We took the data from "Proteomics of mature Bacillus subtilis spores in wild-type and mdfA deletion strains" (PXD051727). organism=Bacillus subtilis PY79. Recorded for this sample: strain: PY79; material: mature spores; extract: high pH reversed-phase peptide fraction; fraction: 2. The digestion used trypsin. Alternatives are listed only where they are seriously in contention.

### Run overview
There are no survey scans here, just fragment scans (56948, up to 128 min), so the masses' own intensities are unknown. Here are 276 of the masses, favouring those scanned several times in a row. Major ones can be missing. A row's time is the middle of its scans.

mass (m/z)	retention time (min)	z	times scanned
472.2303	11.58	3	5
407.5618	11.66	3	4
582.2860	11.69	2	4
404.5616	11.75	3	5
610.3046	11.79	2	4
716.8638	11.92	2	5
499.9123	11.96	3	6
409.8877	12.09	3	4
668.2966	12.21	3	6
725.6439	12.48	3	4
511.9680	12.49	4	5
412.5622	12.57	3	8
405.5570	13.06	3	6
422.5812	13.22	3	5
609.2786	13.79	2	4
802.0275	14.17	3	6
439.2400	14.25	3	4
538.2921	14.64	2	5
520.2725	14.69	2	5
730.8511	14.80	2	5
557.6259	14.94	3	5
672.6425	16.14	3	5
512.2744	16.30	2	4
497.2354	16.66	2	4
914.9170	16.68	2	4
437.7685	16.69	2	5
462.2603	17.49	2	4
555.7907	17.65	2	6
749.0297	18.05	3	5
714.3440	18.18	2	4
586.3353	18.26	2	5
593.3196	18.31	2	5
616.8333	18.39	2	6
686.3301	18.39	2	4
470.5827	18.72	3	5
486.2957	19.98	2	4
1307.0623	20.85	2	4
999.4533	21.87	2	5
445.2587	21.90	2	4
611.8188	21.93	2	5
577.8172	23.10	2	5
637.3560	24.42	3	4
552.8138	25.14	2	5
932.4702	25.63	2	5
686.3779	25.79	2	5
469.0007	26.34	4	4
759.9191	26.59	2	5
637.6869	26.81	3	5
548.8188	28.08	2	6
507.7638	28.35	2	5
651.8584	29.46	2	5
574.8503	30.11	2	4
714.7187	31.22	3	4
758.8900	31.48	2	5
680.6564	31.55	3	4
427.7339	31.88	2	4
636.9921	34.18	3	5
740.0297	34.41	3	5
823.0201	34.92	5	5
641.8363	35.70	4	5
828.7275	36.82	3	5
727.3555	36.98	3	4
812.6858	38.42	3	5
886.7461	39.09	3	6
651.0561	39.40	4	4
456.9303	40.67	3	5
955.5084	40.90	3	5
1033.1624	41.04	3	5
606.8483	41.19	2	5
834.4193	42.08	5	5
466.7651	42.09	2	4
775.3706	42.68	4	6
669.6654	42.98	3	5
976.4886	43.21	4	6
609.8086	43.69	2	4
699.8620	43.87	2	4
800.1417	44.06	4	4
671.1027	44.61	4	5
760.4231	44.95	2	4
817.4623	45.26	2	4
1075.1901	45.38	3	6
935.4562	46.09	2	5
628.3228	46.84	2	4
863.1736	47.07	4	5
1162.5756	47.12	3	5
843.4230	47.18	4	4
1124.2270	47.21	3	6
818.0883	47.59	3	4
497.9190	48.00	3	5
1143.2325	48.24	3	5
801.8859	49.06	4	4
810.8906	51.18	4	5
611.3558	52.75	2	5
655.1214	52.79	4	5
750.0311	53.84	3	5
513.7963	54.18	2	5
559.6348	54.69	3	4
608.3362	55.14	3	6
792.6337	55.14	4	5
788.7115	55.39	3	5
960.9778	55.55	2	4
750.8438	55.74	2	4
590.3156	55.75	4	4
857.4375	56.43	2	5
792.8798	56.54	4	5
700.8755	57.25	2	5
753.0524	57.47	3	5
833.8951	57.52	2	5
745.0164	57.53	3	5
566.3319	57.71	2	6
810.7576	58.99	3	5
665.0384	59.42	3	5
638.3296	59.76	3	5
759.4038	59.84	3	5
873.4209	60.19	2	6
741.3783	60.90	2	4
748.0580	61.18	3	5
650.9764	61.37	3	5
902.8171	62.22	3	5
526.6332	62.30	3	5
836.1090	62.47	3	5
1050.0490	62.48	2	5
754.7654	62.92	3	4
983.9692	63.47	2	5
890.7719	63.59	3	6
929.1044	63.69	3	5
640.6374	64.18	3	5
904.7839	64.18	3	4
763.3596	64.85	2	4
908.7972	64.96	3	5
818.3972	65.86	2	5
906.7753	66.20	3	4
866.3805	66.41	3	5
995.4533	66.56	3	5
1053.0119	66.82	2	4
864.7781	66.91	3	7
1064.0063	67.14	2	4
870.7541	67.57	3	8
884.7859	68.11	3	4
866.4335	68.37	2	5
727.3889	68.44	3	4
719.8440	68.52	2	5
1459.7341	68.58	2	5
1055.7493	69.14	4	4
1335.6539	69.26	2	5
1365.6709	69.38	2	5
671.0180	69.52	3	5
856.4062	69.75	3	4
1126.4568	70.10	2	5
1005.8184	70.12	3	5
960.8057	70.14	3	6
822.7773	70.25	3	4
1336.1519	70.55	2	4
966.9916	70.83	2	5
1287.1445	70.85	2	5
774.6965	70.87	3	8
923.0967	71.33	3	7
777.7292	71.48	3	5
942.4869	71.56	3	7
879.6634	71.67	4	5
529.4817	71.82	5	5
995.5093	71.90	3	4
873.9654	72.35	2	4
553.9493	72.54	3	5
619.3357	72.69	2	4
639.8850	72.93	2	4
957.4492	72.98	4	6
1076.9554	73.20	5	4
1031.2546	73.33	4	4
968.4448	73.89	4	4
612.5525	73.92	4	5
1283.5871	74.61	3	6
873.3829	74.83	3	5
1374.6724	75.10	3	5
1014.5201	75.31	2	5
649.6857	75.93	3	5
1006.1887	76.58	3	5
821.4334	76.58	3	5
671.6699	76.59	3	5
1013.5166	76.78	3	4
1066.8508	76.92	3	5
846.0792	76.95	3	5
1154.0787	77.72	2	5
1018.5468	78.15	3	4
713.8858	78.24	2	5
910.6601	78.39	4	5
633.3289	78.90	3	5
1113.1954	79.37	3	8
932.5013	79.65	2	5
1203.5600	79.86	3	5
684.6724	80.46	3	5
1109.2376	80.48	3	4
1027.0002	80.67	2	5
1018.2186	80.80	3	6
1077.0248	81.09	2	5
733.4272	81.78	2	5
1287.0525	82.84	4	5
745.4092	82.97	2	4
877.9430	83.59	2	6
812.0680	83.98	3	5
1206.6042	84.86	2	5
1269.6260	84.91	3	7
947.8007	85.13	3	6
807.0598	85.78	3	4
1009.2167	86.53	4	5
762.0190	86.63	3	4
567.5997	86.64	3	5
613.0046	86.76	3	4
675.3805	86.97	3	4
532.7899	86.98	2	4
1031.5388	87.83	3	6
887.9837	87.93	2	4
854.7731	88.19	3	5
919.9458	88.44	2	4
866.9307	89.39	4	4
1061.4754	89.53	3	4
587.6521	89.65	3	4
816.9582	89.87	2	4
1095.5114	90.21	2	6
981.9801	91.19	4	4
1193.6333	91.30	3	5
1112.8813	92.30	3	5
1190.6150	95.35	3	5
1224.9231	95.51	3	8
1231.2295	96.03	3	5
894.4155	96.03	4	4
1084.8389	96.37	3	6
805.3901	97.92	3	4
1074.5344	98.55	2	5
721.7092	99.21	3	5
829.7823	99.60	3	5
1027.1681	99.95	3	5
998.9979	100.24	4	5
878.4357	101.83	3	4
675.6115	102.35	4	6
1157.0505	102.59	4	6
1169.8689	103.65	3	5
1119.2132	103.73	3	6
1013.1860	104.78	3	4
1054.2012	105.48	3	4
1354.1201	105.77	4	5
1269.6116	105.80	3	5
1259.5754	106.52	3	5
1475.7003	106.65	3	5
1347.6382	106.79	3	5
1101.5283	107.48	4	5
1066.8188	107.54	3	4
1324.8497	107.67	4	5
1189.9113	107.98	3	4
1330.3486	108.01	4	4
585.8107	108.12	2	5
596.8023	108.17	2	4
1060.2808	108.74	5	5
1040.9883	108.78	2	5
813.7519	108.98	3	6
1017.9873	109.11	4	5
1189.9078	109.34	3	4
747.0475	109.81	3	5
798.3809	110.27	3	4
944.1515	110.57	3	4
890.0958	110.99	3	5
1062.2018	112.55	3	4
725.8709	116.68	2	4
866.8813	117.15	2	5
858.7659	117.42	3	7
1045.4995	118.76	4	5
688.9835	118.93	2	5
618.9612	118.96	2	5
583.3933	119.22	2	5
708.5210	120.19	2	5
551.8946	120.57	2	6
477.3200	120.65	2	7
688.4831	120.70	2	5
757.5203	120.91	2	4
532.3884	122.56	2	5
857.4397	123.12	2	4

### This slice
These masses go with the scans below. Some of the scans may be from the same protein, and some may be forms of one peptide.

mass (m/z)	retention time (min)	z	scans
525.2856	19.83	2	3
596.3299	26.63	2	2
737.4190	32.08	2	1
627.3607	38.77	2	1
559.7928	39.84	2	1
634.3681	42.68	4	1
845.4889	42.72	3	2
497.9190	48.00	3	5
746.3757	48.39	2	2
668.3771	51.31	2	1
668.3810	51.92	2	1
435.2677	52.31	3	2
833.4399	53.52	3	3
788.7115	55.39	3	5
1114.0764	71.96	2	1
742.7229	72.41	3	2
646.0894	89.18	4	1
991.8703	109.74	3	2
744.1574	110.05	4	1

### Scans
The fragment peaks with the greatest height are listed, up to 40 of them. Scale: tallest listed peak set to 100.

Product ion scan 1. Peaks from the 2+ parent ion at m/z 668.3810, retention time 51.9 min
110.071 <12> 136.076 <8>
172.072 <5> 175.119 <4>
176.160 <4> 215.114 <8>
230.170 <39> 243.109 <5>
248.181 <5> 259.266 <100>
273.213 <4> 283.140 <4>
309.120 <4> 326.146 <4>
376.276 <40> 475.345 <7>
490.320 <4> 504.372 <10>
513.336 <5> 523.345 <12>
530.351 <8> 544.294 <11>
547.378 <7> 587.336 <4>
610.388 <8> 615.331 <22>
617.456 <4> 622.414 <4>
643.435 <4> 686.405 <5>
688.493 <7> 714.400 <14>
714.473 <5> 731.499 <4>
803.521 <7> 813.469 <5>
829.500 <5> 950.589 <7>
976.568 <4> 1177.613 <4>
Marked peaks: {"376.276": "y(1) +K(tmt)", "490.320": "y(2) +N", "714.400": "b(4)", "686.405": "a(4)", "230.170": "tag ion"}
Sequences that fit:
  (tmt)-ELNQMNK(tmt) at M+1: 0.20
  (tmt)-YVLN(deam)AEQIR: 0.05
  (tmt)-YVLNAEQIR at M+1: 0.05

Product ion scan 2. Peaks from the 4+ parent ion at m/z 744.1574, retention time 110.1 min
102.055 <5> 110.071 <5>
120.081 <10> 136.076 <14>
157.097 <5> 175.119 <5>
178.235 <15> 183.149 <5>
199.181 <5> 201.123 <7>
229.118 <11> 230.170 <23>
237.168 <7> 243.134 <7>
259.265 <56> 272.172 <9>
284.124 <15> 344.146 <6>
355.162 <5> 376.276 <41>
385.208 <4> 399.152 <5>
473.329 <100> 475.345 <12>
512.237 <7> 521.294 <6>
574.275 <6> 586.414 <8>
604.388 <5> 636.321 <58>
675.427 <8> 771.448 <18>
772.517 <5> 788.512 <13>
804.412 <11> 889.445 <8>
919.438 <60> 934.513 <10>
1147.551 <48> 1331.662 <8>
Marked peaks: {"376.276": "y(1) +K(tmt)", "473.329": "y(2) +P", "237.168": "y(2)^2+", "586.414": "y(3) +I", "772.517": "y(5) +SV", "521.294": "b(3) +(tmt)-GYA", "636.321": "b(4) +D", "804.412": "b(6) +PA", "919.438": "b(7) +D", "1147.551": "b(9) +ID", "1331.662": "b(11) +LA", "201.123": "internal-DI-28", "229.118": "internal-DI", "243.134": "internal-IE", "284.124": "internal-ADP", "344.146": "internal-DID", "355.162": "internal-ADPA", "399.152": "internal-DPAD", "512.237": "internal-PADID", "102.055": "imm. E", "136.076": "imm. Y", "230.170": "tag ion"}
Sequences that fit:
  (tmt)-GYADPADIDLAIIEETGEVSVIPK(tmt): 0.90

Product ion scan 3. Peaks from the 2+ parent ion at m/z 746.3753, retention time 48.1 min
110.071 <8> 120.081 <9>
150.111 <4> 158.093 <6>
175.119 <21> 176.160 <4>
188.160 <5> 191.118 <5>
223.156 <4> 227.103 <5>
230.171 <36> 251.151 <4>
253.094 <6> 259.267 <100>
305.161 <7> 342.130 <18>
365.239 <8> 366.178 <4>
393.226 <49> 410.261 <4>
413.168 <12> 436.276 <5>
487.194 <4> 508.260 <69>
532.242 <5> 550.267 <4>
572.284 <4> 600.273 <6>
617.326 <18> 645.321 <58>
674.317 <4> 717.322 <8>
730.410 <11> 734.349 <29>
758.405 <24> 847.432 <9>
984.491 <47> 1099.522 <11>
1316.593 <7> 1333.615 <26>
Marked peaks: {"175.119": "y(1) +R", "734.349": "y(6)", "847.432": "y(7) +L", "508.260": "b(2) +(tmt)-YD", "645.321": "b(3) +H", "758.405": "b(4) +L", "984.491": "b(6) +PE", "1099.522": "b(7) +D", "550.267": "b(7)^2+", "158.093": "y(1)-17", "305.161": "y(2)-17", "717.322": "y(6)-17", "365.239": "a(1)", "617.326": "a(3)", "730.410": "a(4)", "223.156": "internal-HL-28", "227.103": "internal-PE", "251.151": "internal-HL", "253.094": "internal-DH", "342.130": "internal-PED", "366.178": "internal-DHL", "413.168": "internal-PEDA", "110.071": "imm. H", "120.081": "imm. F", "230.171": "tag ion"}
Sequences that fit:
  (tmt)-YDHLPEDAFR: 0.99

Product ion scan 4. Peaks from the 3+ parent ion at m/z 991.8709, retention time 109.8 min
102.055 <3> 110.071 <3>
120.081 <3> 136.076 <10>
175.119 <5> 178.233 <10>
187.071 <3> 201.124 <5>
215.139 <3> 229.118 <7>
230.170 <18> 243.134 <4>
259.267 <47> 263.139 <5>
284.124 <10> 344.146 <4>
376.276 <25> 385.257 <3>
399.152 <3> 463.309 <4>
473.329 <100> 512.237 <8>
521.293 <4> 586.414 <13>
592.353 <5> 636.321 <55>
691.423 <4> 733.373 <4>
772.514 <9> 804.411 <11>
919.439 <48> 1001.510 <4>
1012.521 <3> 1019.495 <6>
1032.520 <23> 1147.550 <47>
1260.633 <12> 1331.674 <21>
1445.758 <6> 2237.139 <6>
The same neutral mass as scan 2, in a different charge state and at about the same time. The peaks in common include scan 2's b(6), b(7), b(9), b(11), y(1), y(2), y(3) and y(5).
Marked peaks: {"376.276": "y(1) +K(tmt)", "473.329": "y(2) +P", "586.414": "y(3) +I", "772.514": "y(5) +SV", "521.293": "b(3) +(tmt)-GYA", "636.321": "b(4) +D", "733.373": "b(5) +P", "804.411": "b(6) +A", "919.439": "b(7) +D", "1032.520": "b(8) +I", "1147.550": "b(9) +D", "1260.633": "b(10) +L", "1331.674": "b(11) +A", "187.071": "internal-AD", "201.124": "internal-DI-28", "215.139": "internal-IE-28", "229.118": "internal-DI", "243.134": "internal-IE", "284.124": "internal-ADP", "344.146": "internal-DID", "399.152": "internal-DPAD", "512.237": "internal-PADID", "102.055": "imm. E", "136.076": "imm. Y", "230.170": "tag ion"}
Sequences that fit:
  (tmt)-GYADPADIDLAIIEETGEVSVIPK(tmt): 0.99

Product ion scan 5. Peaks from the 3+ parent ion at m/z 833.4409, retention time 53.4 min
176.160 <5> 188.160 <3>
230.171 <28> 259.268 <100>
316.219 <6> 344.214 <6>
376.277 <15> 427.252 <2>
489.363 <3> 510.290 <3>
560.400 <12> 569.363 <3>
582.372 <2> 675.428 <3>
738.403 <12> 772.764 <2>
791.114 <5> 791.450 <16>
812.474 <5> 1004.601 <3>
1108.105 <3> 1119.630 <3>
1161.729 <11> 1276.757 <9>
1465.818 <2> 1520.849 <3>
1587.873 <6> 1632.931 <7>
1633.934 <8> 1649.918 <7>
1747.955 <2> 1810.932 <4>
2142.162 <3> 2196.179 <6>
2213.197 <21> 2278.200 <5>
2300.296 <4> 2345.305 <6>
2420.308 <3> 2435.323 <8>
Marked peaks: {"376.277": "y(1) +K(tmt)", "489.363": "y(2) +I", "560.400": "y(3) +A", "675.428": "y(4) +D", "1161.729": "y(6) +K(tmt)E", "1276.757": "y(7) +D", "1632.931": "y(11)", "1747.955": "y(12) +D", "344.214": "b(1) +(tmt)-N", "427.252": "b(2)-64", "316.219": "a(1)", "230.171": "tag ion", "1633.934": "y(11) M+1"}
Sequences that fit:
  (tmt)-NM(ox)M(ox)IDIGADDK(tmt)EDAIK(tmt): 0.99

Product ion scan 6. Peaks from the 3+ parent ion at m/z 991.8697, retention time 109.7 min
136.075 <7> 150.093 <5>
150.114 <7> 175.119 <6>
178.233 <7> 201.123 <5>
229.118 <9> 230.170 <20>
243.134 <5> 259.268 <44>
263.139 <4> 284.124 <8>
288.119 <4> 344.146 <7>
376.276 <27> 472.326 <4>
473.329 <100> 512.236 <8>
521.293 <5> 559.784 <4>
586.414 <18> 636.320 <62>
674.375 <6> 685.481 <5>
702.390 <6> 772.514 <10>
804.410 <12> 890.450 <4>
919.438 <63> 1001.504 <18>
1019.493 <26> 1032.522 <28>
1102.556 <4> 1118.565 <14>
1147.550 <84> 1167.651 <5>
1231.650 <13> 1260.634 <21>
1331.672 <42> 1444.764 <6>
The same precursor as scan 4 and at about the same time. Recurring here: that scan's b(8), b(9), b(10), b(11), y(1), y(2), y(3) and y(5).
Marked peaks: {"376.276": "y(1) +K(tmt)", "473.329": "y(2) +P", "586.414": "y(3) +I", "685.481": "y(4) +V", "772.514": "y(5) +S", "521.293": "b(3) +(tmt)-GYA", "636.320": "b(4) +D", "804.410": "b(6) +PA", "919.438": "b(7) +D", "1032.522": "b(8) +I", "1147.550": "b(9) +D", "1260.634": "b(10) +L", "1331.672": "b(11) +A", "1444.764": "b(12) +I", "201.123": "internal-DI-28", "229.118": "internal-DI", "243.134": "internal-IE", "284.124": "internal-ADP", "288.119": "internal-ETG", "344.146": "internal-DID", "512.236": "internal-PADID", "136.075": "imm. Y", "230.170": "tag ion"}
Sequences that fit:
  (tmt)-GYADPADIDLAIIEETGEVSVIPK(tmt): 0.99

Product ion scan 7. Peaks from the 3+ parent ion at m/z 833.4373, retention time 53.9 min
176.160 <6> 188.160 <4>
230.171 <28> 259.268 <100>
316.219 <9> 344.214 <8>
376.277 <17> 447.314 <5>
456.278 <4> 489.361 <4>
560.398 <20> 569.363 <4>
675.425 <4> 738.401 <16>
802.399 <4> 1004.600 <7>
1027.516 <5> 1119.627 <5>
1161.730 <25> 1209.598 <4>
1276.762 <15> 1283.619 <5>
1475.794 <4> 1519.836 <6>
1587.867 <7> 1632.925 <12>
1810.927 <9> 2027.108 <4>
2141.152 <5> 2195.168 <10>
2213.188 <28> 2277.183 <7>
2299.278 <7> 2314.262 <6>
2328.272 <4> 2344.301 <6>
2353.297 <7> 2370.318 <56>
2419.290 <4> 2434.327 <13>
Same precursor as scan 5. The peaks in common include scan 5's b(1), y(1), y(2), y(3), y(4), y(6), y(7) and y(11).
Marked peaks: {"376.277": "y(1) +K(tmt)", "489.361": "y(2) +I", "560.398": "y(3) +A", "675.425": "y(4) +D", "1161.730": "y(6) +K(tmt)E", "1276.762": "y(7) +D", "1519.836": "y(10) +GAD", "1632.925": "y(11) +I", "344.214": "b(1) +(tmt)-N", "802.399": "b(5)-64", "316.219": "a(1)", "230.171": "tag ion"}
Sequences that fit:
  (tmt)-NM(ox)M(ox)IDIGADDK(tmt)EDAIK(tmt): 0.99

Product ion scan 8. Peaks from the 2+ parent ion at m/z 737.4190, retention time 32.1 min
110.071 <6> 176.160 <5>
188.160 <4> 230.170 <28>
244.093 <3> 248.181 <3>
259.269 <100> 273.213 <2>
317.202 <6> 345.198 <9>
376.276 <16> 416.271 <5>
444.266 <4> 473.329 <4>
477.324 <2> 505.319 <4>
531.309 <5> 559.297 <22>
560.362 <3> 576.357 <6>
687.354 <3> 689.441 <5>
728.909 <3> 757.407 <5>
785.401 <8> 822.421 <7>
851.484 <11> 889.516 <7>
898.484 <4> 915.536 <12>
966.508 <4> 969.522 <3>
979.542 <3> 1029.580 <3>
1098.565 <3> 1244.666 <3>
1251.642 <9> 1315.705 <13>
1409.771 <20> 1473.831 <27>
Marked peaks: {"376.276": "y(1) +K(tmt)", "505.319": "y(2) +E", "576.357": "y(3) +A", "689.441": "y(4) +L", "915.536": "y(6) +PE", "1029.580": "y(7) +N", "317.202": "b(1) +(tmt)-S", "785.401": "b(5)", "898.484": "b(6) +L", "969.522": "b(7) +A", "1098.565": "b(8) +E", "531.309": "a(3)", "757.407": "a(5)", "728.909": "parent-17^2+", "1473.831": "parent", "230.170": "tag ion"}
Sequences that fit:
  (tmt)-SQNPELAEK(tmt): 0.99

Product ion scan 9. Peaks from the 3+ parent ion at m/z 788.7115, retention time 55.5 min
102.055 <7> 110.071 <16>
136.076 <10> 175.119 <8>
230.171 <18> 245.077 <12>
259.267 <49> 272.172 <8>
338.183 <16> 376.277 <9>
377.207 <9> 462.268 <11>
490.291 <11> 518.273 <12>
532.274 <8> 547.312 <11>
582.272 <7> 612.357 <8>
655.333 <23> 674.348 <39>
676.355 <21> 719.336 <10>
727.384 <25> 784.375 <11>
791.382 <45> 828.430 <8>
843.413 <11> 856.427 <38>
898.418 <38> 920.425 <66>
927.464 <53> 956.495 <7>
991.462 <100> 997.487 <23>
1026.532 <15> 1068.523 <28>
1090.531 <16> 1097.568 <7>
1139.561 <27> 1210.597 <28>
Marked peaks: {"175.119": "y(1) +R", "272.172": "y(2) +P", "582.272": "y(4) +YM(ox)", "719.336": "y(5) +H", "377.207": "b(1) +(tmt)-M(ox)", "490.291": "b(2) +L", "547.312": "b(3) +G", "676.355": "b(4) +E", "791.382": "b(5) +D", "920.425": "b(6) +E", "991.462": "b(7) +A", "1090.531": "b(8) +V", "518.273": "y(4)-64", "655.333": "y(5)-64", "784.375": "y(6)-64", "898.418": "y(7)-64", "997.487": "y(8)-64", "1068.523": "y(9)-64", "1139.561": "y(10)-64", "1210.597": "y(11)-64", "612.357": "b(4)-64", "727.384": "b(5)-64", "856.427": "b(6)-64", "927.464": "b(7)-64", "1026.532": "b(8)-64", "1097.568": "b(9)-64", "102.055": "imm. E", "110.071": "imm. H", "136.076": "imm. Y", "230.171": "tag ion"}
Sequences that fit:
  (tmt)-M(ox)LGEDEAVAAAVNEHYM(ox)PR: 0.99

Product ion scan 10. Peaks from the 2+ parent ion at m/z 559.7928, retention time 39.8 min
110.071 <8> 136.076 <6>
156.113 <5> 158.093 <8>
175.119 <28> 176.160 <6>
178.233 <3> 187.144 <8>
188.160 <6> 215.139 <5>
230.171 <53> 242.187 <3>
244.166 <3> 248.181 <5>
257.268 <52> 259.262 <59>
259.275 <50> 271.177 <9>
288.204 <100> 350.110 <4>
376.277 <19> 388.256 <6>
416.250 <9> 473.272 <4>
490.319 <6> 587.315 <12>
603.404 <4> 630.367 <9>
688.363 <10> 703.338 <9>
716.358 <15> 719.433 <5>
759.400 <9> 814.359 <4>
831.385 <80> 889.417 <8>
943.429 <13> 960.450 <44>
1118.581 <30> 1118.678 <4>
Marked peaks: {"175.119": "y(1) +R", "288.204": "y(2) +L", "703.338": "y(6)", "416.250": "b(1) +(tmt)-W", "473.272": "b(2) +G", "587.315": "b(3) +N", "716.358": "b(4) +E", "831.385": "b(5) +D", "158.093": "y(1)-17", "271.177": "y(2)-17", "814.359": "b(5)-17", "388.256": "a(1)", "688.363": "a(4)", "1118.581": "parent", "230.171": "tag ion"}
Sequences that fit:
  (tmt)-WGNEDLR: 0.99

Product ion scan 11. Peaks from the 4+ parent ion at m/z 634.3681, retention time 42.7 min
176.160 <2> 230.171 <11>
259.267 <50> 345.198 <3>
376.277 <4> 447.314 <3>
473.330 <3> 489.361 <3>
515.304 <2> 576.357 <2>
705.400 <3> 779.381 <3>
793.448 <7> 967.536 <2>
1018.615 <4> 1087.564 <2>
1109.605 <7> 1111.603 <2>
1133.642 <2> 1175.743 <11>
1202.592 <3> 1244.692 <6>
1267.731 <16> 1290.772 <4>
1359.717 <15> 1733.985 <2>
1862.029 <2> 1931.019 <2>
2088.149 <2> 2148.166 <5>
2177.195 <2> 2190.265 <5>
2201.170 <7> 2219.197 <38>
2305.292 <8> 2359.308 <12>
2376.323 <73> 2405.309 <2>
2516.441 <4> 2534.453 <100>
Marked peaks: {"376.277": "y(1) +K(tmt)", "447.314": "y(2) +A", "576.357": "y(3) +E", "705.400": "y(4) +E", "1175.743": "y(6) +IK(tmt)", "1290.772": "y(7) +D", "2190.265": "y(13)", "345.198": "b(1) +(tmt)-D", "515.304": "b(3) +VA", "1244.692": "b(7)", "1359.717": "b(8) +D", "2088.149": "b(12)", "1267.731": "parent^2+", "2534.453": "parent", "230.171": "tag ion"}
Sequences that fit:
  (tmt)-DVAEK(tmt)QDDIK(tmt)EEAK(tmt): 0.90

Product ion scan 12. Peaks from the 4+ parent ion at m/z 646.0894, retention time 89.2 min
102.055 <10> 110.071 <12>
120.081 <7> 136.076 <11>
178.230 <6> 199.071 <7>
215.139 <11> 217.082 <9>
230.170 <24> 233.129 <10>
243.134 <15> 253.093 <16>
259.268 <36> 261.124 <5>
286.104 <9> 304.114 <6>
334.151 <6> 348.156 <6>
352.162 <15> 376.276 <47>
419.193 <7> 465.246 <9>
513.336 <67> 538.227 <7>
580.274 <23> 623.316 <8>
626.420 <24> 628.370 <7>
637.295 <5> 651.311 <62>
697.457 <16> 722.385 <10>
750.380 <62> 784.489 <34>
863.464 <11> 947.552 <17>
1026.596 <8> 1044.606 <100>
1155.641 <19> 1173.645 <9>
Marked peaks: {"376.276": "y(1) +K(tmt)", "513.336": "y(2) +H", "626.420": "y(3) +L", "697.457": "y(4) +A", "784.489": "y(5) +S", "947.552": "y(6) +Y", "1044.606": "y(7) +P", "1173.645": "y(8) +E", "253.093": "b(2) +HD", "352.162": "b(3) +V", "465.246": "b(4) +I", "233.129": "b(4)^2+", "580.274": "b(5) +D", "651.311": "b(6) +A", "750.380": "b(7) +V", "863.464": "b(8) +L", "1026.596": "y(7)-18", "1155.641": "y(8)-18", "334.151": "b(3)-18", "623.316": "a(6)", "722.385": "a(7)", "199.071": "internal-ES-18", "215.139": "internal-LE-28", "217.082": "internal-ES", "243.134": "internal-LE", "261.124": "internal-PY", "286.104": "internal-ESS-18", "304.114": "internal-ESS", "348.156": "internal-PYS", "419.193": "internal-PYSA", "102.055": "imm. E", "110.071": "imm. H", "136.076": "imm. Y", "230.170": "tag ion"}
Sequences that fit:
  HDVIDAVLESSELEPYSALHK(tmt): 0.99

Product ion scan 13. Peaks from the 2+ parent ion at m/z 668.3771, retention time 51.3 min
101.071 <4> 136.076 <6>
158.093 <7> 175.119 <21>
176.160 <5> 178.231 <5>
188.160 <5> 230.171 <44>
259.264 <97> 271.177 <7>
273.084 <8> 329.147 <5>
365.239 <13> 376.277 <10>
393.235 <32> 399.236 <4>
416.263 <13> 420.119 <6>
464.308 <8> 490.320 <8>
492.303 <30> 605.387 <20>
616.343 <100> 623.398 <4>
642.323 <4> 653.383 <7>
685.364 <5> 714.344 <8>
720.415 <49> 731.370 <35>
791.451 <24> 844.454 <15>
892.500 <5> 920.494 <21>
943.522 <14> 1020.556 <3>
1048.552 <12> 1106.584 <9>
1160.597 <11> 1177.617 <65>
Marked peaks: {"175.119": "y(1) +R", "416.263": "y(3) +QI", "616.343": "y(5) +AE", "731.370": "y(6) +N(deam)", "844.454": "y(7) +L", "943.522": "y(8) +V", "393.235": "b(1) +(tmt)-Y", "492.303": "b(2) +V", "605.387": "b(3) +L", "720.415": "b(4) +N(deam)", "791.451": "b(5) +A", "920.494": "b(6) +E", "1048.552": "b(7) +Q", "158.093": "y(1)-17", "271.177": "y(2)-17", "399.236": "y(3)-17", "714.344": "y(6)-17", "365.239": "a(1)", "464.308": "a(2)", "892.500": "a(6)", "1020.556": "a(7)", "329.147": "internal-AEQ", "101.071": "imm. Q", "136.076": "imm. Y", "230.171": "tag ion"}
Sequences that fit:
  (tmt)-YVLN(deam)AEQIR: 0.99

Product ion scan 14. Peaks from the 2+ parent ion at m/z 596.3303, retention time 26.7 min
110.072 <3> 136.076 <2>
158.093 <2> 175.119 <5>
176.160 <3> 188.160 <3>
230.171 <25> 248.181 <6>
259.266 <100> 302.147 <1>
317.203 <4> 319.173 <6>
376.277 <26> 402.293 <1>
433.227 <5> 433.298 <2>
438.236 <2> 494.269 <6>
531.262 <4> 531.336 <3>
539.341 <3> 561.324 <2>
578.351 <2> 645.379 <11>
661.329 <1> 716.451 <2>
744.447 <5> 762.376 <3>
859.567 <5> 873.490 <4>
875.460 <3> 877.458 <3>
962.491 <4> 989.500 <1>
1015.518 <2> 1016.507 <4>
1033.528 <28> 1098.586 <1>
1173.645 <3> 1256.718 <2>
Marked peaks: {"175.119": "y(1) +R", "319.173": "y(3) +SG", "661.329": "y(6) +NVE", "762.376": "y(7) +T", "875.460": "y(8) +I", "438.236": "y(8)^2+", "317.203": "b(1) +(tmt)-S", "531.336": "b(3) +IT", "645.379": "b(4) +N", "744.447": "b(5) +V", "873.490": "b(6) +E", "158.093": "y(1)-17", "302.147": "y(3)-17", "402.293": "a(2)", "716.451": "a(5)", "230.171": "tag ion"}
Sequences that fit:
  (tmt)-SITNVESGR: 0.99

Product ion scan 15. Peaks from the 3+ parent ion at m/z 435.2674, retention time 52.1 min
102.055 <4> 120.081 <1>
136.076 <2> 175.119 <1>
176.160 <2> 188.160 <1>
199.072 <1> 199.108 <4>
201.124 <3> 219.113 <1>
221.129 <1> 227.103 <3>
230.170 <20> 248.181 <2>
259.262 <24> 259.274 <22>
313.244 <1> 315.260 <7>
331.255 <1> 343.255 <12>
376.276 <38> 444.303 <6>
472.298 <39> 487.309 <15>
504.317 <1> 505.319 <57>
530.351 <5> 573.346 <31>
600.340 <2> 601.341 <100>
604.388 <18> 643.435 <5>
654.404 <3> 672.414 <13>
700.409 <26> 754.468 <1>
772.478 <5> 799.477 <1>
Marked peaks: {"376.276": "y(1) +K(tmt)", "505.319": "y(2) +E", "604.388": "y(3) +V", "343.255": "b(1) +(tmt)-I", "472.298": "b(2) +E", "601.341": "b(3) +E", "700.409": "b(4) +V", "799.477": "b(5) +V", "487.309": "y(2)-18", "315.260": "a(1)", "444.303": "a(2)", "573.346": "a(3)", "672.414": "a(4)", "102.055": "imm. E", "230.170": "tag ion"}
Sequences that fit:
  (tmt)-IEEVVEK(tmt): 0.99

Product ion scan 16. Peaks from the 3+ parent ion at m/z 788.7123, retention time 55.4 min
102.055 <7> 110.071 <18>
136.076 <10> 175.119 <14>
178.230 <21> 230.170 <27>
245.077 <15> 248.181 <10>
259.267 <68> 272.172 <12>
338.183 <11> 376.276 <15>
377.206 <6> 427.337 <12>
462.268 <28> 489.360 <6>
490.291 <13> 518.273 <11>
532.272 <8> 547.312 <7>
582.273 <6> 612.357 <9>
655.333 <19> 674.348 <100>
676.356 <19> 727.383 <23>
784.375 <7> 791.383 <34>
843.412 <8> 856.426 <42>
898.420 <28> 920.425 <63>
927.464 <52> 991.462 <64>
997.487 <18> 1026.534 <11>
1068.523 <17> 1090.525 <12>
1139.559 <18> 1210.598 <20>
The same precursor as scan 9 and at about the same time. Shared peaks include scan 9's b(4), b(5), b(6), b(7), b(8), y(1), y(2) and y(4).
Marked peaks: {"175.119": "y(1) +R", "272.172": "y(2) +P", "582.273": "y(4) +YM(ox)", "377.206": "b(1) +(tmt)-M(ox)", "490.291": "b(2) +L", "547.312": "b(3) +G", "676.356": "b(4) +E", "791.383": "b(5) +D", "920.425": "b(6) +E", "991.462": "b(7) +A", "1090.525": "b(8) +V", "518.273": "y(4)-64", "655.333": "y(5)-64", "784.375": "y(6)-64", "898.420": "y(7)-64", "997.487": "y(8)-64", "1068.523": "y(9)-64", "1139.559": "y(10)-64", "1210.598": "y(11)-64", "612.357": "b(4)-64", "727.383": "b(5)-64", "856.426": "b(6)-64", "927.464": "b(7)-64", "1026.534": "b(8)-64", "102.055": "imm. E", "110.071": "imm. H", "136.076": "imm. Y", "230.170": "tag ion"}
Sequences that fit:
  (tmt)-M(ox)LGEDEAVAAAVNEHYM(ox)PR: 0.99

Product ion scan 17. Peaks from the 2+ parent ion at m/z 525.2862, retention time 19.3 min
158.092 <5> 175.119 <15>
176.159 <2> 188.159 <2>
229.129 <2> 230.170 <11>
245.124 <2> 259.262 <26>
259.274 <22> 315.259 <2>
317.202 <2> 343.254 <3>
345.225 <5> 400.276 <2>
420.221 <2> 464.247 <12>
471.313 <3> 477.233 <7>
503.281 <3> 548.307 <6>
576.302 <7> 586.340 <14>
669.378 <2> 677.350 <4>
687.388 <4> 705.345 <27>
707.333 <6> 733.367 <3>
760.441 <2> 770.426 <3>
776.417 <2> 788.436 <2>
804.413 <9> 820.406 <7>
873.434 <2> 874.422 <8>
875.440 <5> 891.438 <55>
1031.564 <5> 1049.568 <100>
Marked peaks: {"175.119": "y(1) +R", "345.225": "y(3) +VA", "733.367": "y(6) +C(cam)VE", "317.202": "b(1) +(tmt)-S", "477.233": "b(2) +C(cam)", "576.302": "b(3) +V", "705.345": "b(4) +E", "804.413": "b(5) +V", "158.092": "y(1)-17", "229.129": "y(2)-17", "548.307": "a(3)", "677.350": "a(4)", "776.417": "a(5)", "1049.568": "parent", "230.170": "tag ion"}
Sequences that fit:
  (tmt)-SC(cam)VEVAR: 0.99

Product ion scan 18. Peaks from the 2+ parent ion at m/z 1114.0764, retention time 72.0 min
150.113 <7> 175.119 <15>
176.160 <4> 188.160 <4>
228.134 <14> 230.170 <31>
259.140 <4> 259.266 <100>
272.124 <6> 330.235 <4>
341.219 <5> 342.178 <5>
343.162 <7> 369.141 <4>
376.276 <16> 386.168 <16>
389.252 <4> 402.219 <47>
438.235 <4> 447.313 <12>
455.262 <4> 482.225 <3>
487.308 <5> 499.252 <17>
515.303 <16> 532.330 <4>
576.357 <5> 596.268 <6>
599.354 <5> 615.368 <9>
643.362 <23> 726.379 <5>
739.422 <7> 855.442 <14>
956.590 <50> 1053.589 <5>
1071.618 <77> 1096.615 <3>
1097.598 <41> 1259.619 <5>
Marked peaks: {"376.276": "y(1) +K(tmt)", "447.313": "y(2) +A", "576.357": "y(3) +E", "739.422": "y(4) +Y", "402.219": "b(2) +(tmt)-GD", "515.303": "b(3) +I", "643.362": "b(4) +Q", "855.442": "b(6) +PD", "487.308": "a(3)", "615.368": "a(4)", "230.170": "tag ion"}
Sequences that fit:
  (tmt)-GDIQPDLFENEYEAK(tmt) at M+1: 0.95
  (tmt)-GDIQPDLFEN(deam)EYEAK(tmt): 0.05

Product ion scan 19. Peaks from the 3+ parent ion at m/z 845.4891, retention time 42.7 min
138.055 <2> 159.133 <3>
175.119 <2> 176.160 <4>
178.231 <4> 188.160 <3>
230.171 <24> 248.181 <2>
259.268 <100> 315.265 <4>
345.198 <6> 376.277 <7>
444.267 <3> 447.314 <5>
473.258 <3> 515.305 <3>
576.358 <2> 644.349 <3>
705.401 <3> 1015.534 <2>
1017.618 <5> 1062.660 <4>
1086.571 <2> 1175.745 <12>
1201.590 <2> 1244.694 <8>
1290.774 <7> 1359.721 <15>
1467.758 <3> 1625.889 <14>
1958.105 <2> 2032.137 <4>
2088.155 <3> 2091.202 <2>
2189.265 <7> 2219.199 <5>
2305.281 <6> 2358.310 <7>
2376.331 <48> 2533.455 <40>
The same neutral mass as scan 11, in a different charge state and at about the same time. Shared peaks include scan 11's b(8), b(12), y(1), y(2), y(3), y(4), y(6) and y(7).
Marked peaks: {"376.277": "y(1) +K(tmt)", "447.314": "y(2) +A", "576.358": "y(3) +E", "705.401": "y(4) +E", "1062.660": "y(5) +K(tmt)", "1175.745": "y(6) +I", "1290.774": "y(7) +D", "2091.202": "y(12)", "345.198": "b(1) +(tmt)-D", "444.267": "b(2) +V", "515.305": "b(3) +A", "644.349": "b(4) +E", "1244.694": "b(7) +K(tmt)QD", "1359.721": "b(8) +D", "2088.155": "b(12)", "230.171": "tag ion"}
Sequences that fit:
  (tmt)-DVAEK(tmt)QDDIK(tmt)EEAK(tmt): 0.99

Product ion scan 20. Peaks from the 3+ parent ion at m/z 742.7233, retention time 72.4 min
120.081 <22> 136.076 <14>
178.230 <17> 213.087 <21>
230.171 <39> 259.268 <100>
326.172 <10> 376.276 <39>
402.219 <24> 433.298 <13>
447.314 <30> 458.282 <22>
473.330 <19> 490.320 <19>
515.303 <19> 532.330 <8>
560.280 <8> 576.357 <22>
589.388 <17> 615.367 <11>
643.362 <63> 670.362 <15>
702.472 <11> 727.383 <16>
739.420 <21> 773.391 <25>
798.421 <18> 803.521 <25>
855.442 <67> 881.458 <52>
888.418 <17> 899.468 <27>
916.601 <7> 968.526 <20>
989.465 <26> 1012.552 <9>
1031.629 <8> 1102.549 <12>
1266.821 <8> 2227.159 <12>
Marked peaks: {"376.276": "y(1) +K(tmt)", "447.314": "y(2) +A", "576.357": "y(3) +E", "739.420": "y(4) +Y", "402.219": "b(2) +(tmt)-GD", "515.303": "b(3) +I", "643.362": "b(4) +Q", "855.442": "b(6) +PD", "968.526": "b(7) +L", "615.367": "a(4)", "326.172": "internal-PDL", "120.081": "imm. F", "136.076": "imm. Y", "230.171": "tag ion"}
Sequences that fit:
  (tmt)-GDIQPDLFENEYEAK(tmt): 0.90

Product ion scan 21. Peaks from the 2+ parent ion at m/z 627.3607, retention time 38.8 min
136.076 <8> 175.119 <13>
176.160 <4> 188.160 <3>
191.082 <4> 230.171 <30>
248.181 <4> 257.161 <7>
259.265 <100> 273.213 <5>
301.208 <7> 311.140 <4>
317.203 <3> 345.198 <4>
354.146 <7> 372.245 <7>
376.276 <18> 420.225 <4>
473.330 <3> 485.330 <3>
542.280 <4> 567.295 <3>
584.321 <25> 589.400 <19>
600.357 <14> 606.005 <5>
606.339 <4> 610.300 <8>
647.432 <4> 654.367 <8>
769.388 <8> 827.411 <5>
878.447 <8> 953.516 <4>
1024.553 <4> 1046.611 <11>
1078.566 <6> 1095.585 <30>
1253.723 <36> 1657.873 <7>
Marked peaks: {"376.276": "y(1) +K(tmt)", "654.367": "y(3) +YD", "769.388": "y(4) +D", "953.516": "y(6) +AI", "301.208": "b(1) +(tmt)-A", "372.245": "b(2) +A", "485.330": "b(3) +I", "600.357": "b(4) +D", "878.447": "b(6) +YD", "273.213": "a(1)", "1253.723": "parent", "136.076": "imm. Y", "230.171": "tag ion"}
Sequences that fit:
  (tmt)-AAIDYDK(tmt): 0.99

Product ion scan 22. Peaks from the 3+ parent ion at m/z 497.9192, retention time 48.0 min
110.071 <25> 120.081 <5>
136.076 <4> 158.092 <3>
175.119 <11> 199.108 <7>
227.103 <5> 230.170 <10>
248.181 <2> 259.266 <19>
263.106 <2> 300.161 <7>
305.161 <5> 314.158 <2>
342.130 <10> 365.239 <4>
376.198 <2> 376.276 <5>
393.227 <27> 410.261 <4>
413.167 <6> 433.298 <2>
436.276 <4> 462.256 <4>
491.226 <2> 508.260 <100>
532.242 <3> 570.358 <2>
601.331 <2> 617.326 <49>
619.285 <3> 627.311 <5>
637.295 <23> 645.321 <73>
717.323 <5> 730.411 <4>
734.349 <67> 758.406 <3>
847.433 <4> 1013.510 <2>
The same neutral mass as scan 3, in a different charge state and at about the same time. Recurring here: that scan's b(2), b(3), b(4), y(1), y(6) and y(7).
Marked peaks: {"175.119": "y(1) +R", "637.295": "y(5)", "734.349": "y(6) +P", "847.433": "y(7) +L", "508.260": "b(2) +(tmt)-YD", "645.321": "b(3) +H", "758.406": "b(4) +L", "158.092": "y(1)-17", "305.161": "y(2)-17", "376.198": "y(3)-17", "491.226": "y(4)-17", "619.285": "y(5)-18", "717.323": "y(6)-17", "627.311": "b(3)-18", "314.158": "b(3)-18^2+", "365.239": "a(1)", "617.326": "a(3)", "730.411": "a(4)", "199.108": "internal-PE-28", "227.103": "internal-PE", "342.130": "internal-PED", "413.167": "internal-PEDA", "110.071": "imm. H", "120.081": "imm. F", "136.076": "imm. Y", "230.170": "tag ion"}
Sequences that fit:
  (tmt)-YDHLPEDAFR: 0.99

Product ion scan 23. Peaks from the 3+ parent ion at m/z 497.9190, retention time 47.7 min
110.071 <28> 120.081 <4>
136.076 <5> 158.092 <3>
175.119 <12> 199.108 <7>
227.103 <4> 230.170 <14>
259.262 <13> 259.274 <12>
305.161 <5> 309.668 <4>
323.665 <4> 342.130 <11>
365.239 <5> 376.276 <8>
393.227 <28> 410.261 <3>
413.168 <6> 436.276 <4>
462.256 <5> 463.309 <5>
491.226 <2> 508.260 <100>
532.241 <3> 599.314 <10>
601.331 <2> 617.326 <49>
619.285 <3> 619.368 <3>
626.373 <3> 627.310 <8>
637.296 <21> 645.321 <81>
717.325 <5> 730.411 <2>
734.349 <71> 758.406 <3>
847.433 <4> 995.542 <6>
The same precursor as scan 22 and at about the same time. Recurring here: that scan's b(2), b(3), b(4), y(1), y(5), y(6) and y(7).
Marked peaks: {"175.119": "y(1) +R", "637.296": "y(5)", "734.349": "y(6) +P", "847.433": "y(7) +L", "508.260": "b(2) +(tmt)-YD", "645.321": "b(3) +H", "758.406": "b(4) +L", "158.092": "y(1)-17", "305.161": "y(2)-17", "491.226": "y(4)-17", "619.285": "y(5)-18", "717.325": "y(6)-17", "627.310": "b(3)-18", "365.239": "a(1)", "617.326": "a(3)", "730.411": "a(4)", "199.108": "internal-PE-28", "227.103": "internal-PE", "342.130": "internal-PED", "413.168": "internal-PEDA", "110.071": "imm. H", "120.081": "imm. F", "136.076": "imm. Y", "230.170": "tag ion"}
Sequences that fit:
  (tmt)-YDHLPEDAFR: 0.99

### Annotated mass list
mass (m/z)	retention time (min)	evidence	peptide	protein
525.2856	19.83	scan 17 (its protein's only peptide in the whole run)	(tmt)-SC(cam)VEVAR	ridA (rests on one peptide)
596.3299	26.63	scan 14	(tmt)-SITNVESGR	glyS
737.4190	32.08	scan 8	(tmt)-SQNPELAEK(tmt)	defB
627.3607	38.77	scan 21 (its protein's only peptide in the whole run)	(tmt)-AAIDYDK(tmt)	yveA (rests on one peptide)
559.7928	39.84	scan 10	(tmt)-WGNEDLR	glyS
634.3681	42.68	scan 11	(tmt)-DVAEK(tmt)QDDIK(tmt)EEAK(tmt)	glyS
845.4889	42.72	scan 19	(tmt)-DVAEK(tmt)QDDIK(tmt)EEAK(tmt)	glyS
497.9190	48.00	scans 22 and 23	(tmt)-YDHLPEDAFR	atpD
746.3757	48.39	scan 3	(tmt)-YDHLPEDAFR	atpD
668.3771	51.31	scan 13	(tmt)-YVLN(deam)AEQIR	glyS
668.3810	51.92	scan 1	(tmt)-ELNQMNK(tmt) at M+1 (only a guess)	-
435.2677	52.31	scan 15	(tmt)-IEEVVEK(tmt)	atpD
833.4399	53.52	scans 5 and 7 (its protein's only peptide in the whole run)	(tmt)-NM(ox)M(ox)IDIGADDK(tmt)EDAIK(tmt)	ytoP (rests on one peptide)
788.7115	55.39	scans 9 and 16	(tmt)-M(ox)LGEDEAVAAAVNEHYM(ox)PR	glyS
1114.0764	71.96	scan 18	(tmt)-GDIQPDLFENEYEAK(tmt) at M+1	glyS
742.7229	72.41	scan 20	(tmt)-GDIQPDLFENEYEAK(tmt)	glyS
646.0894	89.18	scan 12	HDVIDAVLESSELEPYSALHK(tmt)	glyS
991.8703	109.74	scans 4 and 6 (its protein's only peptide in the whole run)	(tmt)-GYADPADIDLAIIEETGEVSVIPK(tmt)	ykjA (rests on one peptide)
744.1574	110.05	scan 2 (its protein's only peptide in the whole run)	(tmt)-GYADPADIDLAIIEETGEVSVIPK(tmt)	ykjA (rests on one peptide)

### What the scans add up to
- Scans 3, 15, 22 and 23: 2 peptides of ATP synthase subunit beta (atpD, P37809). These scans cover residues 445-454 and 459-465 of its 473 residues.
- Scans 9, 10, 11, 12, 13, 14, 16, 18, 19 and 20: 7 peptides of Glycine--tRNA ligase beta subunit (glyS, P54381). These scans cover residues 60-73, 149-155, 175-183, 419-437, 525-554 and 587-601 of its 679 residues.